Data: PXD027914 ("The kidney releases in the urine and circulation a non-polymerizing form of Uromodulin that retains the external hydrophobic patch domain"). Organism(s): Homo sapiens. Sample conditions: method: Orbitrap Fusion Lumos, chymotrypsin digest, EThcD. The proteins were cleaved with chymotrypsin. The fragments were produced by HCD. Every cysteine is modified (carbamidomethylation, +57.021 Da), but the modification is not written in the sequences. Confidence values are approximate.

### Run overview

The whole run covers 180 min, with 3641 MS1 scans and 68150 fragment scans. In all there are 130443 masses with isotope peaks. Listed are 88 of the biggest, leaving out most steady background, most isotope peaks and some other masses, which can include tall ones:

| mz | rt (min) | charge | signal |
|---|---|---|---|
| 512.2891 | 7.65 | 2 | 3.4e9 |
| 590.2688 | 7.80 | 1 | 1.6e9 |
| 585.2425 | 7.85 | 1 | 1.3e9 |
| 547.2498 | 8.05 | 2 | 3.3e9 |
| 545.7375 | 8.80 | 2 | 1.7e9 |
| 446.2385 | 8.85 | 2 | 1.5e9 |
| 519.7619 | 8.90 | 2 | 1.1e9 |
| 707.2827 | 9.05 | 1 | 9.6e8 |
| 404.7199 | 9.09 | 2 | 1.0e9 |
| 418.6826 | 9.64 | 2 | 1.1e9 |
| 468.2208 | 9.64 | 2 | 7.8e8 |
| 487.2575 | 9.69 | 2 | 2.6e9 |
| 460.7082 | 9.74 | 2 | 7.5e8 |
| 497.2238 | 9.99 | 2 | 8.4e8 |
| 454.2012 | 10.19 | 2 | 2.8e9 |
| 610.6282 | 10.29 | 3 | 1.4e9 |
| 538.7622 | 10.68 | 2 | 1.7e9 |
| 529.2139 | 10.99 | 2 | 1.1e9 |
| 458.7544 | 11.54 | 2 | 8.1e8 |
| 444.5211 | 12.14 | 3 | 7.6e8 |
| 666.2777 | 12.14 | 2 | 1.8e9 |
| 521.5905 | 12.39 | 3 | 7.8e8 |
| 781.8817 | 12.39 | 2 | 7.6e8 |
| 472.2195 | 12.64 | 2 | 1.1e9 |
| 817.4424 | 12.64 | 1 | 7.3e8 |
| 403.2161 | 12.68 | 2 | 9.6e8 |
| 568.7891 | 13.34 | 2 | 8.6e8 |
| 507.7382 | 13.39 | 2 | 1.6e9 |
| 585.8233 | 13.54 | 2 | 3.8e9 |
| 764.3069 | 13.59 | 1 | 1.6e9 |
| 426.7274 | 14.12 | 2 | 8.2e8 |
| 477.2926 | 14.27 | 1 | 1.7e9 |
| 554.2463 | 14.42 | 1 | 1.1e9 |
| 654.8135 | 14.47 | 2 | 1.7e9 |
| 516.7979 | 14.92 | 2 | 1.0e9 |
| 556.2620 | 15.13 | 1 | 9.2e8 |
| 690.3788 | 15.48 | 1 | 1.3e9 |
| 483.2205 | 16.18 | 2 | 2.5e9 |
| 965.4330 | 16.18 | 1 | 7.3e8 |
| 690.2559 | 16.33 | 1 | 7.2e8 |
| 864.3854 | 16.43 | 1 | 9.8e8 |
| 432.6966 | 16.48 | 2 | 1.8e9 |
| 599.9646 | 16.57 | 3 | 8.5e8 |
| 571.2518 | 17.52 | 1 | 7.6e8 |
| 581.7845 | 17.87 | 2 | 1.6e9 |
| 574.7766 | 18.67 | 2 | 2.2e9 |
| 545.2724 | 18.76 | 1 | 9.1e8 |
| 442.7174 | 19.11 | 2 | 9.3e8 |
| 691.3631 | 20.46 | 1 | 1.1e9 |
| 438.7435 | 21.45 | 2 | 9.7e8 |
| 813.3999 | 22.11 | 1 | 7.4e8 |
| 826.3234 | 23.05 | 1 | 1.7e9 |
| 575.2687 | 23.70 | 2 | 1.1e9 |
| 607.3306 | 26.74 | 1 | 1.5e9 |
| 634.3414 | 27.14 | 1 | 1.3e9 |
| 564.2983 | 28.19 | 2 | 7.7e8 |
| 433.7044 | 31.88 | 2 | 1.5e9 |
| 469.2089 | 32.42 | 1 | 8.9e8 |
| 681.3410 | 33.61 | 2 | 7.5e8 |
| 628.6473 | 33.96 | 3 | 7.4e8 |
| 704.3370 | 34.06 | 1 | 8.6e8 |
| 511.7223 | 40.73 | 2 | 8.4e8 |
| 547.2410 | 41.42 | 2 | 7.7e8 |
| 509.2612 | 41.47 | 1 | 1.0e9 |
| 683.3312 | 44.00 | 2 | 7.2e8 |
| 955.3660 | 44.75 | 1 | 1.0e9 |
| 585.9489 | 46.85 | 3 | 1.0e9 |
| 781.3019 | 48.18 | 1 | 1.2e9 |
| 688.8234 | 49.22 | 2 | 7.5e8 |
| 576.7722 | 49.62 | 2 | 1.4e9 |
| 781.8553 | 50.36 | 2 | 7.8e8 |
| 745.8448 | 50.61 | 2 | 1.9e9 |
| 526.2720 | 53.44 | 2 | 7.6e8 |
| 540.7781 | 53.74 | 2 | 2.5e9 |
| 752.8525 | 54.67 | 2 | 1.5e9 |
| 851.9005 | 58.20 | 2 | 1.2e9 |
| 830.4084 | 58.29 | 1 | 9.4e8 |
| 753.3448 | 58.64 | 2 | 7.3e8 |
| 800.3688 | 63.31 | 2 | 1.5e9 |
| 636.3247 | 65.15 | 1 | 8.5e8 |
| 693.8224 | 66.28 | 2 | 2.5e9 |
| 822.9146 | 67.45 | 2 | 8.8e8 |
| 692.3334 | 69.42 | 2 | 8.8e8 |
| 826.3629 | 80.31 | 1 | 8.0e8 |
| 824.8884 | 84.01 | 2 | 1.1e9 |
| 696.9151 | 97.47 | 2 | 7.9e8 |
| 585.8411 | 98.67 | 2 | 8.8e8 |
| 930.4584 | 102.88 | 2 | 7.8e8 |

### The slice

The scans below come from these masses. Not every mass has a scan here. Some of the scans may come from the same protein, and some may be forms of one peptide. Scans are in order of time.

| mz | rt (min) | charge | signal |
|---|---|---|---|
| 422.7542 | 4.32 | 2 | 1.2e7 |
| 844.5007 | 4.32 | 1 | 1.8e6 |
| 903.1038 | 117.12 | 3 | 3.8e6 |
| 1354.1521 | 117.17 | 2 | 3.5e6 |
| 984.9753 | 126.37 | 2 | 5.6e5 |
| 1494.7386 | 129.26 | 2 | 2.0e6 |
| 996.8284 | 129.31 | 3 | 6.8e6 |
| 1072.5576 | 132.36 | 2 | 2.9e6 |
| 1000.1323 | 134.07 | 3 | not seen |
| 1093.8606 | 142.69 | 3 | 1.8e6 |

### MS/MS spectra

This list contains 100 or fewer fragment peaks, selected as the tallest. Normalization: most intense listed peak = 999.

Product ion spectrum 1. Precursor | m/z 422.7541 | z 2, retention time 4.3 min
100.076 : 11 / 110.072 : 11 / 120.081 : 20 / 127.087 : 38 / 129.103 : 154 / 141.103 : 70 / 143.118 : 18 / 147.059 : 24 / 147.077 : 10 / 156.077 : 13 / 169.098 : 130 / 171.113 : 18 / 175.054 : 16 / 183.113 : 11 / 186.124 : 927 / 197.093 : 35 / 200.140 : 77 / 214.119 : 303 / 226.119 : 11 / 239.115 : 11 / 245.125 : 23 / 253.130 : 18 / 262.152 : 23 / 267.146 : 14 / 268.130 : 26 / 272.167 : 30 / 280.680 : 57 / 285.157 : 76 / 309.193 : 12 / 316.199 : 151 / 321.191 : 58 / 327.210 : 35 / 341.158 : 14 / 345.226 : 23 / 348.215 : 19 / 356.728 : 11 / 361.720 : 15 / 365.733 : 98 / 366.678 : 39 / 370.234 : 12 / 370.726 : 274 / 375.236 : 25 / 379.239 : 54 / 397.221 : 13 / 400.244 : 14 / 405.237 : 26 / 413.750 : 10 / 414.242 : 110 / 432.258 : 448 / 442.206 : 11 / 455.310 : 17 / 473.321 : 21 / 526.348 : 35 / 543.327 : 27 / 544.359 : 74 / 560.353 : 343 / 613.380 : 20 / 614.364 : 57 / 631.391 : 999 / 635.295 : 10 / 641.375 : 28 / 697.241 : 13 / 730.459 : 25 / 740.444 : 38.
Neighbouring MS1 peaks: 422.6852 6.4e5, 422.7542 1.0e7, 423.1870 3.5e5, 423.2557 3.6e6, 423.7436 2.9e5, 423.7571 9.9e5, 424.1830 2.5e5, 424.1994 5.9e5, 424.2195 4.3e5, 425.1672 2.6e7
Interpretation: NVAKGIRS (0.99)
Protein: Collagen alpha-1(XVIII) chain (COL18A1, P39060)
Labelled peaks:
262.152 → y2 +RS
375.236 → y3 +I
432.258 → y4 +G
560.353 → y5 +K
280.680 → y5++
631.391 → y6 +A
316.199 → y6++
730.459 → y7 +V
365.733 → y7++
214.119 → b2 +NV
285.157 → b3 +A
370.234 → b7++
245.125 → y2-NH3
543.327 → y5-NH3
272.167 → y5-NH3++
613.380 → y6-H2O
614.364 → y6-NH3
356.728 → y7-H2O++
197.093 → b2-NH3
267.146 → b3-H2O
268.130 → b3-NH3
361.720 → b7-NH3++
186.124 → a2
413.750 → parent-H2O++
414.242 → parent-NH3++
143.118 → internal VA-CO
171.113 → internal VA
200.140 → internal AK
455.310 → internal KGIR

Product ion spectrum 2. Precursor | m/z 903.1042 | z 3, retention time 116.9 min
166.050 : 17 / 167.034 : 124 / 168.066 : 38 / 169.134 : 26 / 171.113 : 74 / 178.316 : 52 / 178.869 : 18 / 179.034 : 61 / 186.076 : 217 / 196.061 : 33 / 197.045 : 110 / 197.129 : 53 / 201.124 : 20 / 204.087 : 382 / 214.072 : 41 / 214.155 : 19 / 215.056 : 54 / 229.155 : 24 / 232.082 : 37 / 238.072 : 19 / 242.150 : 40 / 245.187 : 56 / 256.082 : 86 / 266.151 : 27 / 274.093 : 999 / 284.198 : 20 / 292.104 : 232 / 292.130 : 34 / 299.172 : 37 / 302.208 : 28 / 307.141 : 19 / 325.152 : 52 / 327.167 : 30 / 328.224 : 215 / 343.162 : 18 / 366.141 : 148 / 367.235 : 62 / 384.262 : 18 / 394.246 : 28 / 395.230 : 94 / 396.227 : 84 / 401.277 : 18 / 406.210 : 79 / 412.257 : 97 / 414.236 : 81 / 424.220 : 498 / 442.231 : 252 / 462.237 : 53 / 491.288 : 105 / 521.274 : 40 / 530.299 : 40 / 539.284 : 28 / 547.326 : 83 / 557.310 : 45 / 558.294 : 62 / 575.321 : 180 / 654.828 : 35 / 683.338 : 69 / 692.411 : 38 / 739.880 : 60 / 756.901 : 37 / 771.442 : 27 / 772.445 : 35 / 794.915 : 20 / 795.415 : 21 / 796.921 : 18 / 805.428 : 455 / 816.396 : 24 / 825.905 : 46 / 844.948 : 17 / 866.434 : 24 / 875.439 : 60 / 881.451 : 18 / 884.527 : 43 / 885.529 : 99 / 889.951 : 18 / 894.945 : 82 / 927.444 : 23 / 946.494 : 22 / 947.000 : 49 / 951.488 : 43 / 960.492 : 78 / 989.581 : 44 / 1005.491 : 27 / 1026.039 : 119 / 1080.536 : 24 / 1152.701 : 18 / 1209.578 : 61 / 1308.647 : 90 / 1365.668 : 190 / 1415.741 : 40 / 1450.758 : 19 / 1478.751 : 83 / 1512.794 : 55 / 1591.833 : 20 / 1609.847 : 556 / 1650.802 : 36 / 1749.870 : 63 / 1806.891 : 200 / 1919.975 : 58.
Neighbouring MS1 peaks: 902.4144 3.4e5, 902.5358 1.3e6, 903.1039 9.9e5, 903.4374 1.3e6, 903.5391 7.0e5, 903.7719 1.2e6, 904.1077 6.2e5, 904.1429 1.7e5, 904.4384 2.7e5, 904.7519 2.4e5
Interpretation: TGPSVPPPSSERISEEVGLL with O-linked sugar of composition HexNAc1Hex1NeuAc1 (+656.228 Da); the site is not settled (0.90)
Protein: a variant or close relative of Collagen alpha-1(XVIII) chain (COL18A1, P39060)
Labelled peaks:
245.187 → y2 +LL
302.208 → y3 +G
401.277 → y4 +V
1415.741 → y13
1512.794 → y14 +P
756.901 → y14++
1609.847 → y15 +P
805.428 → y15++
947.000 → y18++ +PSV
343.162 → b4
442.231 → b5 +V
539.284 → b6 +P
1650.802 → b16
825.905 → b16++
1749.870 → b17 +V
875.439 → b17++
1806.891 → b18 +G
1919.975 → b19 +L
960.492 → b19++
284.198 → y3-H2O
1591.833 → y15-H2O
796.921 → y15-NH3++
325.152 → b4-H2O
424.220 → b5-H2O
521.274 → b6-H2O
866.434 → b17-H2O++
894.945 → b18-H2O++
951.488 → b19-H2O++
414.236 → a5
168.066 → oxonium HexNAc-2H2O
186.076 → oxonium HexNAc-H2O
204.087 → oxonium HexNAc
274.093 → oxonium NeuAc-H2O
292.104 → oxonium NeuAc
366.141 → oxonium HexHexNAc
1026.039 → Y0++
169.134 → internal VP-CO
171.113 → internal GL
197.129 → internal VP
201.124 → internal IS
575.321 → internal PSVPPP

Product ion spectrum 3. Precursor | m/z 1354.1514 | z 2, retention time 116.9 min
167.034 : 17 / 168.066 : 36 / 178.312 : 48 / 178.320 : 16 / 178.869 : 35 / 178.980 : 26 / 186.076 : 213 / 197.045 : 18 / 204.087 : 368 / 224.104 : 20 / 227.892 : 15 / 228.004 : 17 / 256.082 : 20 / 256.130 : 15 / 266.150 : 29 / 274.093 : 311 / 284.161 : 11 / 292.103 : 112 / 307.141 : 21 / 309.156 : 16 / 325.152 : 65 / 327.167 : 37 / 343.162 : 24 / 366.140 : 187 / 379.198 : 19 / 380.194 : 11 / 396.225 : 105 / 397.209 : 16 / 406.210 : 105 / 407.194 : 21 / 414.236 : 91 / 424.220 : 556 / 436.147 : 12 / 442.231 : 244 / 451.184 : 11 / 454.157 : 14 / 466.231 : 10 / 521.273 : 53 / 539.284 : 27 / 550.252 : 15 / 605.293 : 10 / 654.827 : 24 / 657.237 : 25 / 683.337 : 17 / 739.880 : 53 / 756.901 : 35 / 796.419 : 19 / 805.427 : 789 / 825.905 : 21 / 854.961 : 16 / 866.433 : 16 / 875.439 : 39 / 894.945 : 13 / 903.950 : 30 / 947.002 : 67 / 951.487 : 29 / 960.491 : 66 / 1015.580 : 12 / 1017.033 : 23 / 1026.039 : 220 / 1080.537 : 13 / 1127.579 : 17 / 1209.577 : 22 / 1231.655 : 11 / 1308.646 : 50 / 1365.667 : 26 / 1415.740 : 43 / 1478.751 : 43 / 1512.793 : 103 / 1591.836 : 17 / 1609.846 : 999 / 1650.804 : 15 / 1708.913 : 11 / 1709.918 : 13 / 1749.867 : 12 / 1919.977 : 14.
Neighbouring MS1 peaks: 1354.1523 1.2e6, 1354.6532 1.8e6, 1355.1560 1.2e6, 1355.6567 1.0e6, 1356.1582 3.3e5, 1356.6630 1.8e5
Interpretation: TGPSVPPPSSERISEEVGLL with O-linked sugar of composition HexNAc1Hex1NeuAc1 (+656.228 Da) (unlocalised) (0.90)
Protein: a variant or close relative of Collagen alpha-1(XVIII) chain (COL18A1, P39060)
Labelled peaks:
1015.580 → y9
1231.655 → y11 +SE
1415.740 → y13 +PS
1512.793 → y14 +P
756.901 → y14++
1609.846 → y15 +P
805.427 → y15++
1708.913 → y16 +V
854.961 → y16++
947.002 → y18++ +PS
256.130 → b3 +TGP
343.162 → b4 +S
442.231 → b5 +V
539.284 → b6 +P
1650.804 → b16
825.905 → b16++
1749.867 → b17 +V
875.439 → b17++
903.950 → b18++ +G
1919.977 → b19 +L
960.491 → b19++
1591.836 → y15-H2O
796.419 → y15-H2O++
325.152 → b4-H2O
424.220 → b5-H2O
521.273 → b6-H2O
866.433 → b17-H2O++
894.945 → b18-H2O++
951.487 → b19-H2O++
414.236 → a5
168.066 → oxonium HexNAc-2H2O
186.076 → oxonium HexNAc-H2O
204.087 → oxonium HexNAc
274.093 → oxonium NeuAc-H2O
292.103 → oxonium NeuAc
366.140 → oxonium HexHexNAc
657.237 → oxonium HexHexNAcNeuAc
1026.039 → Y0++
266.150 → internal PSV-H2O
284.161 → internal PSV
379.198 → internal PPPS
466.231 → internal PPPSS
1709.918 → y16 M+1

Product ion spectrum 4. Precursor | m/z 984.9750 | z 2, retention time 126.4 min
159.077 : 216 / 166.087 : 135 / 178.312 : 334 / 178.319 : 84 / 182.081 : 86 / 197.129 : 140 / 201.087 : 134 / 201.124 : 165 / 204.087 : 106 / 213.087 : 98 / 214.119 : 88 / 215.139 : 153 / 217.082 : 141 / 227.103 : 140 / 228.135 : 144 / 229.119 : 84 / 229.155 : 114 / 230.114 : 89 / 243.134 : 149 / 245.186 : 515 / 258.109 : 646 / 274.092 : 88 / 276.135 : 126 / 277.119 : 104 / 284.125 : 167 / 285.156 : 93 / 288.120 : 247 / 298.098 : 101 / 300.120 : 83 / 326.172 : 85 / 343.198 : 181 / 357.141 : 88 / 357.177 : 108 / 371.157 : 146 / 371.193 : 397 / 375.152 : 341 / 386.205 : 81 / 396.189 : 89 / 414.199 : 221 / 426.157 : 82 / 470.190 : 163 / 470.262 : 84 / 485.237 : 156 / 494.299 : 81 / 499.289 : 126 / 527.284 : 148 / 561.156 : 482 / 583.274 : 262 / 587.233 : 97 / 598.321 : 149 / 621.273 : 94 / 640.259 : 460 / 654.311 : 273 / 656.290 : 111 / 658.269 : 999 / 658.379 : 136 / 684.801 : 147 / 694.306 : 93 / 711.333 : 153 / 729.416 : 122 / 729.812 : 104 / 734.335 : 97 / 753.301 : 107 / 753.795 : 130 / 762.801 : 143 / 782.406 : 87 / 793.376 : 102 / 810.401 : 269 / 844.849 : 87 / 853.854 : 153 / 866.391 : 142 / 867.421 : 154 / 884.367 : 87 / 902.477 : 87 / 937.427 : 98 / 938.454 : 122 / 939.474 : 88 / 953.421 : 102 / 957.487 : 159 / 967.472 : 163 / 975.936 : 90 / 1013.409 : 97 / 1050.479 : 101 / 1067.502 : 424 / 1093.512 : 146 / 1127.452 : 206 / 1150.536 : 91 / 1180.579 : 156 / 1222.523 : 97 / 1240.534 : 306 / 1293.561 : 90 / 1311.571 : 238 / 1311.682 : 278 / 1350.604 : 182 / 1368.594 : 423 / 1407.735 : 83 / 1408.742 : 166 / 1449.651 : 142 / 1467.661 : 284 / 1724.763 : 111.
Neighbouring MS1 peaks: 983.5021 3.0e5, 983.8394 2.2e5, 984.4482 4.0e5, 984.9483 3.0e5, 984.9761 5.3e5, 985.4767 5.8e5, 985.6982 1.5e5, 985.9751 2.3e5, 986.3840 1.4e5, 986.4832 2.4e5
Interpretation: SAESPDAPEENIAGVGAEIL (0.99)
Protein: Collagen alpha-1(XVIII) chain (COL18A1, P39060)
Labelled peaks:
245.186 → y2 +IL
658.379 → y7
729.416 → y8 +A
1311.682 → y13
159.077 → b2 +SA
288.120 → b3 +E
375.152 → b4 +S
587.233 → b6 +PD
658.269 → b7 +A
884.367 → b9 +PE
1013.409 → b10 +E
1127.452 → b11 +N
1240.534 → b12 +I
1311.571 → b13 +A
1368.594 → b14 +G
1467.661 → b15 +V
1724.763 → b18 +GAE
357.141 → b4-H2O
640.259 → b7-H2O
1222.523 → b12-H2O
1293.561 → b13-H2O
1449.651 → b15-H2O
214.119 → internal GVG
228.135 → internal AGV
258.109 → internal GAE
284.125 → internal PDA
285.156 → internal AGVG
300.120 → internal SPD
357.177 → internal ENI
371.157 → internal SPDA
371.193 → internal GAEI
470.190 → internal PEEN
583.274 → internal PEENI
654.311 → internal PEENIA

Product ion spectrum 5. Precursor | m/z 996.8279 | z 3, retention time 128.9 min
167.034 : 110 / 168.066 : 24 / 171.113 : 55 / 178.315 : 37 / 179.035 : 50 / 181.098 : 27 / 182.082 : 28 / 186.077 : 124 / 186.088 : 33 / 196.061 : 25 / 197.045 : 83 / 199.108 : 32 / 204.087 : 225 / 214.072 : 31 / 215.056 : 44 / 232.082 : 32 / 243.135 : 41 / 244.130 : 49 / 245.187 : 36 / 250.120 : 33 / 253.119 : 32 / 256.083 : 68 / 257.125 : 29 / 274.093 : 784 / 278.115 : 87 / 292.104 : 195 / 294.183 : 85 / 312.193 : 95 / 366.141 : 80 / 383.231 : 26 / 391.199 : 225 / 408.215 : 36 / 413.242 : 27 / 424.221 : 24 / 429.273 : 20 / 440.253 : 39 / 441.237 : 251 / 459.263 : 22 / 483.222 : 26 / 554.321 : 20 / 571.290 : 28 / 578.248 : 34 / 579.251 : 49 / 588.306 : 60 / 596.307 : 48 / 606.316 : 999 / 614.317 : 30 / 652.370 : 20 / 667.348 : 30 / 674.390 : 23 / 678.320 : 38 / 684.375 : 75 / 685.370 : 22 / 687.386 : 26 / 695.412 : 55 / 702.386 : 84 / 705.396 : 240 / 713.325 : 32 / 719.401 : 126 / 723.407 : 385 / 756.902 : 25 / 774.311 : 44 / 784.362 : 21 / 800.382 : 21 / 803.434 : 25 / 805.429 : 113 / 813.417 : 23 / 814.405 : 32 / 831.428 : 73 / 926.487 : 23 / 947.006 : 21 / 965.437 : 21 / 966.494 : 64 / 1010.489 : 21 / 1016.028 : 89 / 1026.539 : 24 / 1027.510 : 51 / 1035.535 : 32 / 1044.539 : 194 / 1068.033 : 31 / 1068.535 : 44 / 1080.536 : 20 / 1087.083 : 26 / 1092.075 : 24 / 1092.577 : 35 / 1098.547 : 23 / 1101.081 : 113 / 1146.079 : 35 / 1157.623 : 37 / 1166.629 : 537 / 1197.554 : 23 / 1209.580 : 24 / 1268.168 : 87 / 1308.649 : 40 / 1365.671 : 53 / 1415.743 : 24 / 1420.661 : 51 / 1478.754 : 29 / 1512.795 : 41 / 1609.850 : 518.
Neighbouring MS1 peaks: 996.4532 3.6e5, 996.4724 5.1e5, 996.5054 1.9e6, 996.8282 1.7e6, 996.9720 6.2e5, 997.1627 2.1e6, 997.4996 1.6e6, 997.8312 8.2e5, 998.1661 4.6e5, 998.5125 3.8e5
Interpretation: APLTGPSVPPPSSERISEEVGLL with O-linked sugar of composition HexNAc1Hex1NeuAc1 (+656.228 Da); the site is not settled (0.90)
Protein: a variant or close relative of Collagen alpha-1(XVIII) chain (COL18A1, P39060)
Labelled peaks:
245.187 → y2 +LL
1415.743 → y13
1512.795 → y14 +P
756.902 → y14++
1609.850 → y15 +P
805.429 → y15++
947.006 → y18++ +PSV
383.231 → b4
440.253 → b5 +G
723.407 → b8 +PSV
966.494 → b19++
1016.028 → b20++ +V
1044.539 → b21++ +G
1101.081 → b22++ +L
705.396 → b8-H2O
1035.535 → b21-H2O++
1092.075 → b22-H2O++
1092.577 → b22-NH3++
695.412 → a8
168.066 → oxonium HexNAc-2H2O
186.077 → oxonium HexNAc-H2O
204.087 → oxonium HexNAc
274.093 → oxonium NeuAc-H2O
292.104 → oxonium NeuAc
366.141 → oxonium HexHexNAc
1166.629 → Y0++
1268.168 → Y1++
171.113 → internal GL
294.183 → internal VPP
312.193 → internal PLT

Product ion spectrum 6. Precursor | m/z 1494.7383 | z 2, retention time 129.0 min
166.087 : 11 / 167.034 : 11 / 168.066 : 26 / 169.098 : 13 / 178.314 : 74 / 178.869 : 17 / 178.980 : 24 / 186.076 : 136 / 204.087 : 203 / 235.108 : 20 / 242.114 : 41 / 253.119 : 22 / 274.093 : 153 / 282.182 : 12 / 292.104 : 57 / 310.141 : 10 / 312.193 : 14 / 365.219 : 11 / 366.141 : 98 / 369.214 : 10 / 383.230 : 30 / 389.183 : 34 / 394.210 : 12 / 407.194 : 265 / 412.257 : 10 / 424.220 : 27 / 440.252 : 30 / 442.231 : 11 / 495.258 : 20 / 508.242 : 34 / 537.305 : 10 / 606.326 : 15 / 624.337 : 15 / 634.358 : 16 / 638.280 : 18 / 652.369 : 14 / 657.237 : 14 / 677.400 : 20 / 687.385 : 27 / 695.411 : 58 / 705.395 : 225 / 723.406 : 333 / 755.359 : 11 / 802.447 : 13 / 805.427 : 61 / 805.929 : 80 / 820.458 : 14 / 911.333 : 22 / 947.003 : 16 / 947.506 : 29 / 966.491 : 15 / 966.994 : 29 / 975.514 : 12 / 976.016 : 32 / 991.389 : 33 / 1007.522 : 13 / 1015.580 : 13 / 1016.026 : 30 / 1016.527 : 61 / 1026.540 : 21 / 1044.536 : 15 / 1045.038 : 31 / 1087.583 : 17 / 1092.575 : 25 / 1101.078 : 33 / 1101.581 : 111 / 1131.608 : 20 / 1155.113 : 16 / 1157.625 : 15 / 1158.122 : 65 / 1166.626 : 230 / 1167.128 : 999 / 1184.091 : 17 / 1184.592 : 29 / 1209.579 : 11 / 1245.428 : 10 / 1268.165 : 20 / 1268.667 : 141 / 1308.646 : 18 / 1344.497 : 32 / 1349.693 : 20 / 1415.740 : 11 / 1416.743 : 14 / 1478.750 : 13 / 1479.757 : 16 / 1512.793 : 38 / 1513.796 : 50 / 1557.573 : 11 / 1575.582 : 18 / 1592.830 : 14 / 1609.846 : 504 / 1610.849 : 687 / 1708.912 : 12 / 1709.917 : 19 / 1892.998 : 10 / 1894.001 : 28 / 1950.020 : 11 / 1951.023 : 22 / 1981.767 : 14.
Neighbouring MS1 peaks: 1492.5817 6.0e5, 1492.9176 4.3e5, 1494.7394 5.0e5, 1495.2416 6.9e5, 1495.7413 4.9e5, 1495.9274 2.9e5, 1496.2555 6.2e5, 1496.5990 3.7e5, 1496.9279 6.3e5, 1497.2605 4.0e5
Interpretation: APLTGPSVPPPSSERISEEVGLL, carrying O-linked sugar of composition HexNAc1Hex1NeuAc1 (+656.228 Da) at an undetermined site (0.90)
Protein: a variant or close relative of Collagen alpha-1(XVIII) chain (COL18A1, P39060)
Labelled peaks:
1015.580 → y9
1415.740 → y13
1512.793 → y14 +P
1609.846 → y15 +P
805.427 → y15++
1708.912 → y16 +V
1892.998 → y18 +PS
947.003 → y18++
1950.020 → y19 +G
975.514 → y19++
169.098 → b2 +AP
282.182 → b3 +L
383.230 → b4 +T
440.252 → b5 +G
537.305 → b6 +P
624.337 → b7 +S
723.406 → b8 +V
820.458 → b9 +P
966.491 → b19++
1016.026 → b20++ +V
1044.536 → b21++ +G
1101.078 → b22++ +L
1592.830 → y15-NH3
966.994 → y19-NH3++
365.219 → b4-H2O
606.326 → b7-H2O
705.395 → b8-H2O
802.447 → b9-H2O
1092.575 → b22-NH3++
412.257 → a5
695.411 → a8
168.066 → oxonium HexNAc-2H2O
186.076 → oxonium HexNAc-H2O
204.087 → oxonium HexNAc
274.093 → oxonium NeuAc-H2O
292.104 → oxonium NeuAc
366.141 → oxonium HexHexNAc
657.237 → oxonium HexHexNAcNeuAc
1166.626 → Y0++
1268.165 → Y1++
242.114 → internal GPS
312.193 → internal PLT
369.214 → internal PLTG
805.929 → y15++ M+1
947.506 → y18++ M+1
1016.527 → b20++ M+1
1045.038 → b21++ M+1
1416.743 → y13 M+1
1513.796 → y14 M+1
1610.849 → y15 M+1
1709.917 → y16 M+1
1951.023 → y19 M+1

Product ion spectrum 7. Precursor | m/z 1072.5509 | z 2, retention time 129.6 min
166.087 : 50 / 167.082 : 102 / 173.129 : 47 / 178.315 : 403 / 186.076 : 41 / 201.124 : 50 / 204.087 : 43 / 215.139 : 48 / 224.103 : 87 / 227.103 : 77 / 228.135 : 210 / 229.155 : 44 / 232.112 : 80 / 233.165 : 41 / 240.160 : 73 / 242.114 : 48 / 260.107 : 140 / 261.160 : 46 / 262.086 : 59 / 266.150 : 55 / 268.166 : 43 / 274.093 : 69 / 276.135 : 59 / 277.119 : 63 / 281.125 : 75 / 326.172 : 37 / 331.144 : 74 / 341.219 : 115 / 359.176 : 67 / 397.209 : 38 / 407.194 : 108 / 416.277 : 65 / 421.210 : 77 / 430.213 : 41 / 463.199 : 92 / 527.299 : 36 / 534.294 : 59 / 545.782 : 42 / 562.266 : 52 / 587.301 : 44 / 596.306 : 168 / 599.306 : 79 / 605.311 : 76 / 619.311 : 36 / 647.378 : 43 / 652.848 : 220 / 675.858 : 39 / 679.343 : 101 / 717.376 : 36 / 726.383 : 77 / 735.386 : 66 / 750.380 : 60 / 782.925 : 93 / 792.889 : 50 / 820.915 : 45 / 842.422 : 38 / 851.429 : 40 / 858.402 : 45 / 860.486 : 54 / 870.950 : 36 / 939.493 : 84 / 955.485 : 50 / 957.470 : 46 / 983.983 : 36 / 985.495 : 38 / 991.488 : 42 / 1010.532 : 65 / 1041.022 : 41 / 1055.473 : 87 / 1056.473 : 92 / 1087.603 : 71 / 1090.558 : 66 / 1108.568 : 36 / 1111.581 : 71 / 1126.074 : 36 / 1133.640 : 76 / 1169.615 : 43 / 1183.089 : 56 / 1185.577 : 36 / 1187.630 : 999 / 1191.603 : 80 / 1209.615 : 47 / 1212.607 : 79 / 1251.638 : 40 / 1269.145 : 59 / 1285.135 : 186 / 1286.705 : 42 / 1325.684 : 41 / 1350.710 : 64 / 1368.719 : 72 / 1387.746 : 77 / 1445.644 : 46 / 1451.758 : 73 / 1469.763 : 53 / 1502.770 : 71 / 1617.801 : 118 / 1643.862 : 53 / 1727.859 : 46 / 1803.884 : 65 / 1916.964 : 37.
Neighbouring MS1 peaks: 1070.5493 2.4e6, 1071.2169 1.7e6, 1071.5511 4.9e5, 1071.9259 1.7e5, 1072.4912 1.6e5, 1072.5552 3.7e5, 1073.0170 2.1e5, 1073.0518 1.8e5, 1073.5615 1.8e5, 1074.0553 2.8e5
Interpretation: VQLWN[Deamidated]DTVPTESLARAETL (0.99)
Protein: Collagen alpha-1(XVIII) chain (COL18A1, P39060)
Labelled peaks:
860.486 → y8
1187.630 → y11 +PTE
1286.705 → y12 +V
1387.746 → y13 +T
1502.770 → y14 +D
1617.801 → y15 +N[Deamidated]
1803.884 → y16 +W
1916.964 → y17 +L
228.135 → b2 +VQ
341.219 → b3 +L
527.299 → b4 +W
858.402 → b7 +N[Deamidated]DT
957.470 → b8 +V
215.139 → y2-H2O
1169.615 → y11-H2O
599.306 → internal PTESLA

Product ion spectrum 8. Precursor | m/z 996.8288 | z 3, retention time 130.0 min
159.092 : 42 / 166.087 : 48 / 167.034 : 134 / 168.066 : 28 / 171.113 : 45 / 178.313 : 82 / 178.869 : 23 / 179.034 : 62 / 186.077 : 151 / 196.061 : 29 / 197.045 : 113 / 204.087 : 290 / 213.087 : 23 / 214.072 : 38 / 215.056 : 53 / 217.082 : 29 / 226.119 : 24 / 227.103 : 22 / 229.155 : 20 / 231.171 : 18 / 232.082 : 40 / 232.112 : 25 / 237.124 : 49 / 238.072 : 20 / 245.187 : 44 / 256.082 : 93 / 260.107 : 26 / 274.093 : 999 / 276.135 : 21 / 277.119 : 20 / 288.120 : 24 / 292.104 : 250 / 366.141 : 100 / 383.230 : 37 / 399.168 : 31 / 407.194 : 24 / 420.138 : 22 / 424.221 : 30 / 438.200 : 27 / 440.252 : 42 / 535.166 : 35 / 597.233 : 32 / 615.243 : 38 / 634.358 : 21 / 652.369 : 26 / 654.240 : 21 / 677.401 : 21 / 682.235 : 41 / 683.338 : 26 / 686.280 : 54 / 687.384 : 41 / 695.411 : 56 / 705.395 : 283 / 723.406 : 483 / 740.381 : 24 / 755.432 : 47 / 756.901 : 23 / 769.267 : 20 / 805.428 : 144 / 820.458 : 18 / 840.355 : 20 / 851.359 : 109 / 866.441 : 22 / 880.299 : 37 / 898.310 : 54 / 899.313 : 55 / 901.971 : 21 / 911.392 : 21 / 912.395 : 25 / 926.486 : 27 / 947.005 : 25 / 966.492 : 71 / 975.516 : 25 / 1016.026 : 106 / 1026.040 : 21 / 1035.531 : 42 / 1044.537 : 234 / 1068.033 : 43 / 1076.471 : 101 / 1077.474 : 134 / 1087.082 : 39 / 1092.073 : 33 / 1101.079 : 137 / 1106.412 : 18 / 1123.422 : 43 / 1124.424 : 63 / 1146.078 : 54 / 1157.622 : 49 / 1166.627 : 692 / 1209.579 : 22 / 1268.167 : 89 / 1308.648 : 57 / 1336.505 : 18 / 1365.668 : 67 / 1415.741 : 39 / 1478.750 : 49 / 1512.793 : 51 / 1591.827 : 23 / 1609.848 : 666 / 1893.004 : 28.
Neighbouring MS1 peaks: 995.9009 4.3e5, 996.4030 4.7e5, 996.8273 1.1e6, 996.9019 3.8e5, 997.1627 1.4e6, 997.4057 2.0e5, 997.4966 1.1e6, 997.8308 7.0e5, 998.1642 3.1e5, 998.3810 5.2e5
Interpretation: APLTGPSVPPPSSERISEEVGLL plus O-linked sugar of composition HexNAc1Hex1NeuAc1 (+656.228 Da), site not determined (0.90)
Protein: a variant or close relative of Collagen alpha-1(XVIII) chain (COL18A1, P39060)
Labelled peaks:
245.187 → y2 +LL
1415.741 → y13
1512.793 → y14 +P
756.901 → y14++
1609.848 → y15 +P
805.428 → y15++
1893.004 → y18 +PSV
947.005 → y18++
975.516 → y19++ +G
1026.040 → y20++ +T
383.230 → b4
440.252 → b5 +G
723.406 → b8 +PSV
820.458 → b9 +P
901.971 → b18++
966.492 → b19++ +E
1016.026 → b20++ +V
1044.537 → b21++ +G
1101.079 → b22++ +L
1591.827 → y15-H2O
705.395 → b8-H2O
1035.531 → b21-H2O++
1092.073 → b22-H2O++
695.411 → a8
168.066 → oxonium HexNAc-2H2O
186.077 → oxonium HexNAc-H2O
204.087 → oxonium HexNAc
274.093 → oxonium NeuAc-H2O
292.104 → oxonium NeuAc
366.141 → oxonium HexHexNAc
1166.627 → Y0++
1268.167 → Y1++
171.113 → internal GL
217.082 → internal SE

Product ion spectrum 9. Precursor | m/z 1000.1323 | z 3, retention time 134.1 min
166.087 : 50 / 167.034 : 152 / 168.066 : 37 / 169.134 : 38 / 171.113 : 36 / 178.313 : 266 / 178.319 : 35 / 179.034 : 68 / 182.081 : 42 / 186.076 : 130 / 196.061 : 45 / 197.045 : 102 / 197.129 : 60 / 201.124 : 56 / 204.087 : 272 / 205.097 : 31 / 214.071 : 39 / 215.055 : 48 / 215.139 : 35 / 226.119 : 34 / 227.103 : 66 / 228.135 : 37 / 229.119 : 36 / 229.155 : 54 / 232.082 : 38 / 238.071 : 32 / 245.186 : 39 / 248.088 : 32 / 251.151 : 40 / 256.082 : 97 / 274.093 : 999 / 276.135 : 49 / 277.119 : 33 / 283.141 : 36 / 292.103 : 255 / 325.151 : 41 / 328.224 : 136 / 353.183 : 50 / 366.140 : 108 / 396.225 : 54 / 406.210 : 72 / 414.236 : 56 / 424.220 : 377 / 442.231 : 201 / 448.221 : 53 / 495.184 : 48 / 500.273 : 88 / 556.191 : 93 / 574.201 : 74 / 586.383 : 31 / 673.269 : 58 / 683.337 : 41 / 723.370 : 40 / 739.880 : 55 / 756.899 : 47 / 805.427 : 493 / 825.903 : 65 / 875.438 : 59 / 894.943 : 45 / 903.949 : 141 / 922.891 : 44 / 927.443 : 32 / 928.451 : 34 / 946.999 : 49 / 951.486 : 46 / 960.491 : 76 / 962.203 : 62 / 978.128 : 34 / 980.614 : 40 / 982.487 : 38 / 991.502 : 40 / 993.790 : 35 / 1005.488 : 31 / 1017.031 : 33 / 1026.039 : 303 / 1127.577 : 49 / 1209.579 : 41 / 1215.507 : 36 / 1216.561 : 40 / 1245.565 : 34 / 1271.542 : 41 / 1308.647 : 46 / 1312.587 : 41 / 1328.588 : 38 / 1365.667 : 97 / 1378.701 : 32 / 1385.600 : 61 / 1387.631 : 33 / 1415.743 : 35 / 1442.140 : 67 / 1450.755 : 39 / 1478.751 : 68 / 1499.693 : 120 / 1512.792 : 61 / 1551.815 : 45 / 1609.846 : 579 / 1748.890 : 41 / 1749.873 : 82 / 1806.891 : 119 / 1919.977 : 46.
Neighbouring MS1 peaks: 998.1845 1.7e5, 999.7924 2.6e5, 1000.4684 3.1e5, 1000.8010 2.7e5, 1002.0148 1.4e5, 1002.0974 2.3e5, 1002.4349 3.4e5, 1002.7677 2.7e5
Interpretation: TGPSVPPPSSERISEEVGLL with O-linked sugar of composition HexNAc1Hex1NeuAc2 (+947.323 Da); the site is not settled (0.90)
Protein: a variant or close relative of Collagen alpha-1(XVIII) chain (COL18A1, P39060)
Labelled peaks:
245.186 → y2 +LL
1415.743 → y13
1512.792 → y14 +P
756.899 → y14++
1609.846 → y15 +P
805.427 → y15++
946.999 → y18++ +PSV
442.231 → b5
825.903 → b16++
1749.873 → b17 +V
875.438 → b17++
1806.891 → b18 +G
903.949 → b18++
1919.977 → b19 +L
960.491 → b19++
325.151 → b4-H2O
424.220 → b5-H2O
894.943 → b18-H2O++
951.486 → b19-H2O++
228.135 → a3
414.236 → a5
168.066 → oxonium HexNAc-2H2O
186.076 → oxonium HexNAc-H2O
204.087 → oxonium HexNAc
274.093 → oxonium NeuAc-H2O
292.103 → oxonium NeuAc
366.140 → oxonium HexHexNAc
1026.039 → Y0++
1499.693 → parent++
169.134 → internal VP-CO
171.113 → internal GL
197.129 → internal VP
201.124 → internal IS
229.119 → internal EV

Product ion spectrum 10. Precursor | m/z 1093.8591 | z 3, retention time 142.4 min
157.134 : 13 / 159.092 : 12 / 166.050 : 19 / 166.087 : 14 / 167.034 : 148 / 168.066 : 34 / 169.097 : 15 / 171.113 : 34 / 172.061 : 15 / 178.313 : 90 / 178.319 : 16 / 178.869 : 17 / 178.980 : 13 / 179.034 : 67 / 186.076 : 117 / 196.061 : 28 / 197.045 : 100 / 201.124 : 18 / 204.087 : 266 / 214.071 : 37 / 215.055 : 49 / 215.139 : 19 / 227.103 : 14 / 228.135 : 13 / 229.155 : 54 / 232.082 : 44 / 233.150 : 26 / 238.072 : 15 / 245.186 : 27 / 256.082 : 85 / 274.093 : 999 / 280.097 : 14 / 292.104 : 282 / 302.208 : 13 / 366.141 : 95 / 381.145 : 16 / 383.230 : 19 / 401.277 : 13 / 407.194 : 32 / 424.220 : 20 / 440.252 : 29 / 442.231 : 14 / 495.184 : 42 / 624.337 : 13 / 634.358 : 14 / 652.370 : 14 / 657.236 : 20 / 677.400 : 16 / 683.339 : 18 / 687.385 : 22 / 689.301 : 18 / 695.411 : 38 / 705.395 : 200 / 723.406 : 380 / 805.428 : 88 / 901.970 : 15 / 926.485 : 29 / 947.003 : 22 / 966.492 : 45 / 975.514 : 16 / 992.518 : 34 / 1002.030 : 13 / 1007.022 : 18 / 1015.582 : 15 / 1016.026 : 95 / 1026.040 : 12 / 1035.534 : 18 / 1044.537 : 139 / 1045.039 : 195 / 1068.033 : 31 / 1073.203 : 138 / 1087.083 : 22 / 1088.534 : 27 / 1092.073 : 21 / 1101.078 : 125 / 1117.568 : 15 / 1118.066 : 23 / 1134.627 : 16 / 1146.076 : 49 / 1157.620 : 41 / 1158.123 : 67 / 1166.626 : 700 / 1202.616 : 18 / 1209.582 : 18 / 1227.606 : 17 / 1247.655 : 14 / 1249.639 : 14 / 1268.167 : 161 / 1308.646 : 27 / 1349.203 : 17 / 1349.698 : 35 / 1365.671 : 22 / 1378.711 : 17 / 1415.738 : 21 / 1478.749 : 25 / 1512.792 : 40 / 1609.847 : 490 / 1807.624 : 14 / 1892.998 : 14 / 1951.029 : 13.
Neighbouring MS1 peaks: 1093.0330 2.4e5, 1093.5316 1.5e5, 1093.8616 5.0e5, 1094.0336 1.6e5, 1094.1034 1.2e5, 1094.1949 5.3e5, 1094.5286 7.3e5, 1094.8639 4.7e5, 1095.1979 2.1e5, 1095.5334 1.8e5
Interpretation: APLTGPSVPPPSSERISEEVGLL with O-linked sugar of composition HexNAc1Hex1NeuAc2 (+947.323 Da) (unlocalised) (0.90)
Protein: a variant or close relative of Collagen alpha-1(XVIII) chain (COL18A1, P39060)
Labelled peaks:
245.186 → y2 +LL
302.208 → y3 +G
401.277 → y4 +V
1015.582 → y9
1415.738 → y13
1512.792 → y14 +P
1609.847 → y15 +P
805.428 → y15++
1892.998 → y18 +PSV
947.003 → y18++
975.514 → y19++ +G
1026.040 → y20++ +T
169.097 → b2 +AP
383.230 → b4 +LT
440.252 → b5 +G
624.337 → b7 +PS
723.406 → b8 +V
901.970 → b18++
966.492 → b19++ +E
1016.026 → b20++ +V
1044.537 → b21++ +G
1101.078 → b22++ +L
705.395 → b8-H2O
1007.022 → b20-H2O++
1035.534 → b21-H2O++
1092.073 → b22-H2O++
695.411 → a8
168.066 → oxonium HexNAc-2H2O
186.076 → oxonium HexNAc-H2O
204.087 → oxonium HexNAc
274.093 → oxonium NeuAc-H2O
292.104 → oxonium NeuAc
366.141 → oxonium HexHexNAc
657.236 → oxonium HexHexNAcNeuAc
1166.626 → Y0++
1268.167 → Y1++
171.113 → internal GL
201.124 → internal IS
215.139 → internal LT
1045.039 → b21++ M+1

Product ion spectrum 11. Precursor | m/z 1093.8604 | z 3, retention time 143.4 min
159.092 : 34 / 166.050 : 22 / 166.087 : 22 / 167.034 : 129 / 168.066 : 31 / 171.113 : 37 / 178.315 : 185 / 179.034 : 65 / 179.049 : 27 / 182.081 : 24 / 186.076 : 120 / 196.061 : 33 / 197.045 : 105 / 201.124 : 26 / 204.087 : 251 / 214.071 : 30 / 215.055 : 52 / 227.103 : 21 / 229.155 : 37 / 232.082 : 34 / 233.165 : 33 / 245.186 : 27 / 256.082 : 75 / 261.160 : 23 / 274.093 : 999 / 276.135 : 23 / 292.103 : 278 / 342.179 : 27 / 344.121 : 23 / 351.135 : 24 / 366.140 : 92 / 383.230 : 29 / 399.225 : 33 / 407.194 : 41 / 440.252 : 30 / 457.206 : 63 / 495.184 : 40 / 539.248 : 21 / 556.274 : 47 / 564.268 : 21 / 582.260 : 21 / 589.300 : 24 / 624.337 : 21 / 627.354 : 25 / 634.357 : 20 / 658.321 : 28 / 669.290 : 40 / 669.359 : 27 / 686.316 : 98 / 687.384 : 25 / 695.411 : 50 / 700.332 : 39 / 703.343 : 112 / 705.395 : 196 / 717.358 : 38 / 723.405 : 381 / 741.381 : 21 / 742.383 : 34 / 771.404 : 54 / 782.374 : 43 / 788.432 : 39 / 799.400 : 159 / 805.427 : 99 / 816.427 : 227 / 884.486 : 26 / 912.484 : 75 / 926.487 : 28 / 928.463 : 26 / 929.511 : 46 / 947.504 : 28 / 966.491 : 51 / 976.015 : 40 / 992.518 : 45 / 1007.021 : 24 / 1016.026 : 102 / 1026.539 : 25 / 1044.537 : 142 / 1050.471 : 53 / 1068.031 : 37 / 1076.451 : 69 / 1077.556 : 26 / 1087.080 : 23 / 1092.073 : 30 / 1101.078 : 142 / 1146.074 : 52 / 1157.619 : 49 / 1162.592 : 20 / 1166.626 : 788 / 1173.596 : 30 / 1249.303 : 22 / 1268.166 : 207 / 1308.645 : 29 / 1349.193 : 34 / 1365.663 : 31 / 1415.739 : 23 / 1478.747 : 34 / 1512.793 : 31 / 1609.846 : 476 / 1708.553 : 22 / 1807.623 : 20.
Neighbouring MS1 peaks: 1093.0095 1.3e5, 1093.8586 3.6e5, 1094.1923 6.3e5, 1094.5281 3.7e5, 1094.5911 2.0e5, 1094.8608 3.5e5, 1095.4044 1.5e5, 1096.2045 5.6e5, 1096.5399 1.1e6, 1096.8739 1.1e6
Interpretation: APLTGPSVPPPSSERISEEVGLL and O-linked sugar of composition HexNAc1Hex1NeuAc2 (+947.323 Da), position not fixed by the fragments (0.90)
Protein: a variant or close relative of Collagen alpha-1(XVIII) chain (COL18A1, P39060)
Labelled peaks:
245.186 → y2 +LL
1415.739 → y13
1512.793 → y14 +P
1609.846 → y15 +P
805.427 → y15++
383.230 → b4
440.252 → b5 +G
624.337 → b7 +PS
723.405 → b8 +V
966.491 → b19++
1016.026 → b20++ +V
1044.537 → b21++ +G
1101.078 → b22++ +L
705.395 → b8-H2O
1007.021 → b20-H2O++
1092.073 → b22-H2O++
695.411 → a8
168.066 → oxonium HexNAc-2H2O
186.076 → oxonium HexNAc-H2O
204.087 → oxonium HexNAc
274.093 → oxonium NeuAc-H2O
292.103 → oxonium NeuAc
366.140 → oxonium HexHexNAc
1166.626 → Y0++
1268.166 → Y1++
171.113 → internal GL
201.124 → internal IS
399.225 → internal EVGL

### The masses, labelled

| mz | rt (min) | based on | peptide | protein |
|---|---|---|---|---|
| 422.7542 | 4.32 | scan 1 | NVAKGIRS | COL18A1 |
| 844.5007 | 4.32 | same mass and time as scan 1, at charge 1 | NVAKGIRS | COL18A1 |
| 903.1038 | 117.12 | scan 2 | TGPSVPPPSSERISEEVGLL + O-linked sugar of composition HexNAc1Hex1NeuAc1 (+656.228 Da) (site open) | a variant or close relative of COL18A1 |
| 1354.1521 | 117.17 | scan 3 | TGPSVPPPSSERISEEVGLL with O-linked sugar of composition HexNAc1Hex1NeuAc1 (+656.228 Da) (unlocalised) | a variant or close relative of COL18A1 |
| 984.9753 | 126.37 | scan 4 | SAESPDAPEENIAGVGAEIL | COL18A1 |
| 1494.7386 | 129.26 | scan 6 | APLTGPSVPPPSSERISEEVGLL + O-linked sugar of composition HexNAc1Hex1NeuAc1 (+656.228 Da) (site open) | a variant or close relative of COL18A1 |
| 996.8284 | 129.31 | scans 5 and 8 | APLTGPSVPPPSSERISEEVGLL with O-linked sugar of composition HexNAc1Hex1NeuAc1 (+656.228 Da) (unlocalised) | a variant or close relative of COL18A1 |
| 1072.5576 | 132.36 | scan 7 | VQLWN[Deamidated]DTVPTESLARAETL | COL18A1 |
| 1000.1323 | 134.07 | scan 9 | TGPSVPPPSSERISEEVGLL with O-linked sugar of composition HexNAc1Hex1NeuAc2 (+947.323 Da) (unlocalised) | a variant or close relative of COL18A1 |
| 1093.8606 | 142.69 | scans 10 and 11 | APLTGPSVPPPSSERISEEVGLL and O-linked sugar of composition HexNAc1Hex1NeuAc2 (+947.323 Da), position not fixed by the fragments | a variant or close relative of COL18A1 |

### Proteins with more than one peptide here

- Scans 1, 2, 3, 4, 5, 6, 7, 8, 9, 10 and 11: 5 peptides of Collagen alpha-1(XVIII) chain (COL18A1, P39060) or of its close relatives.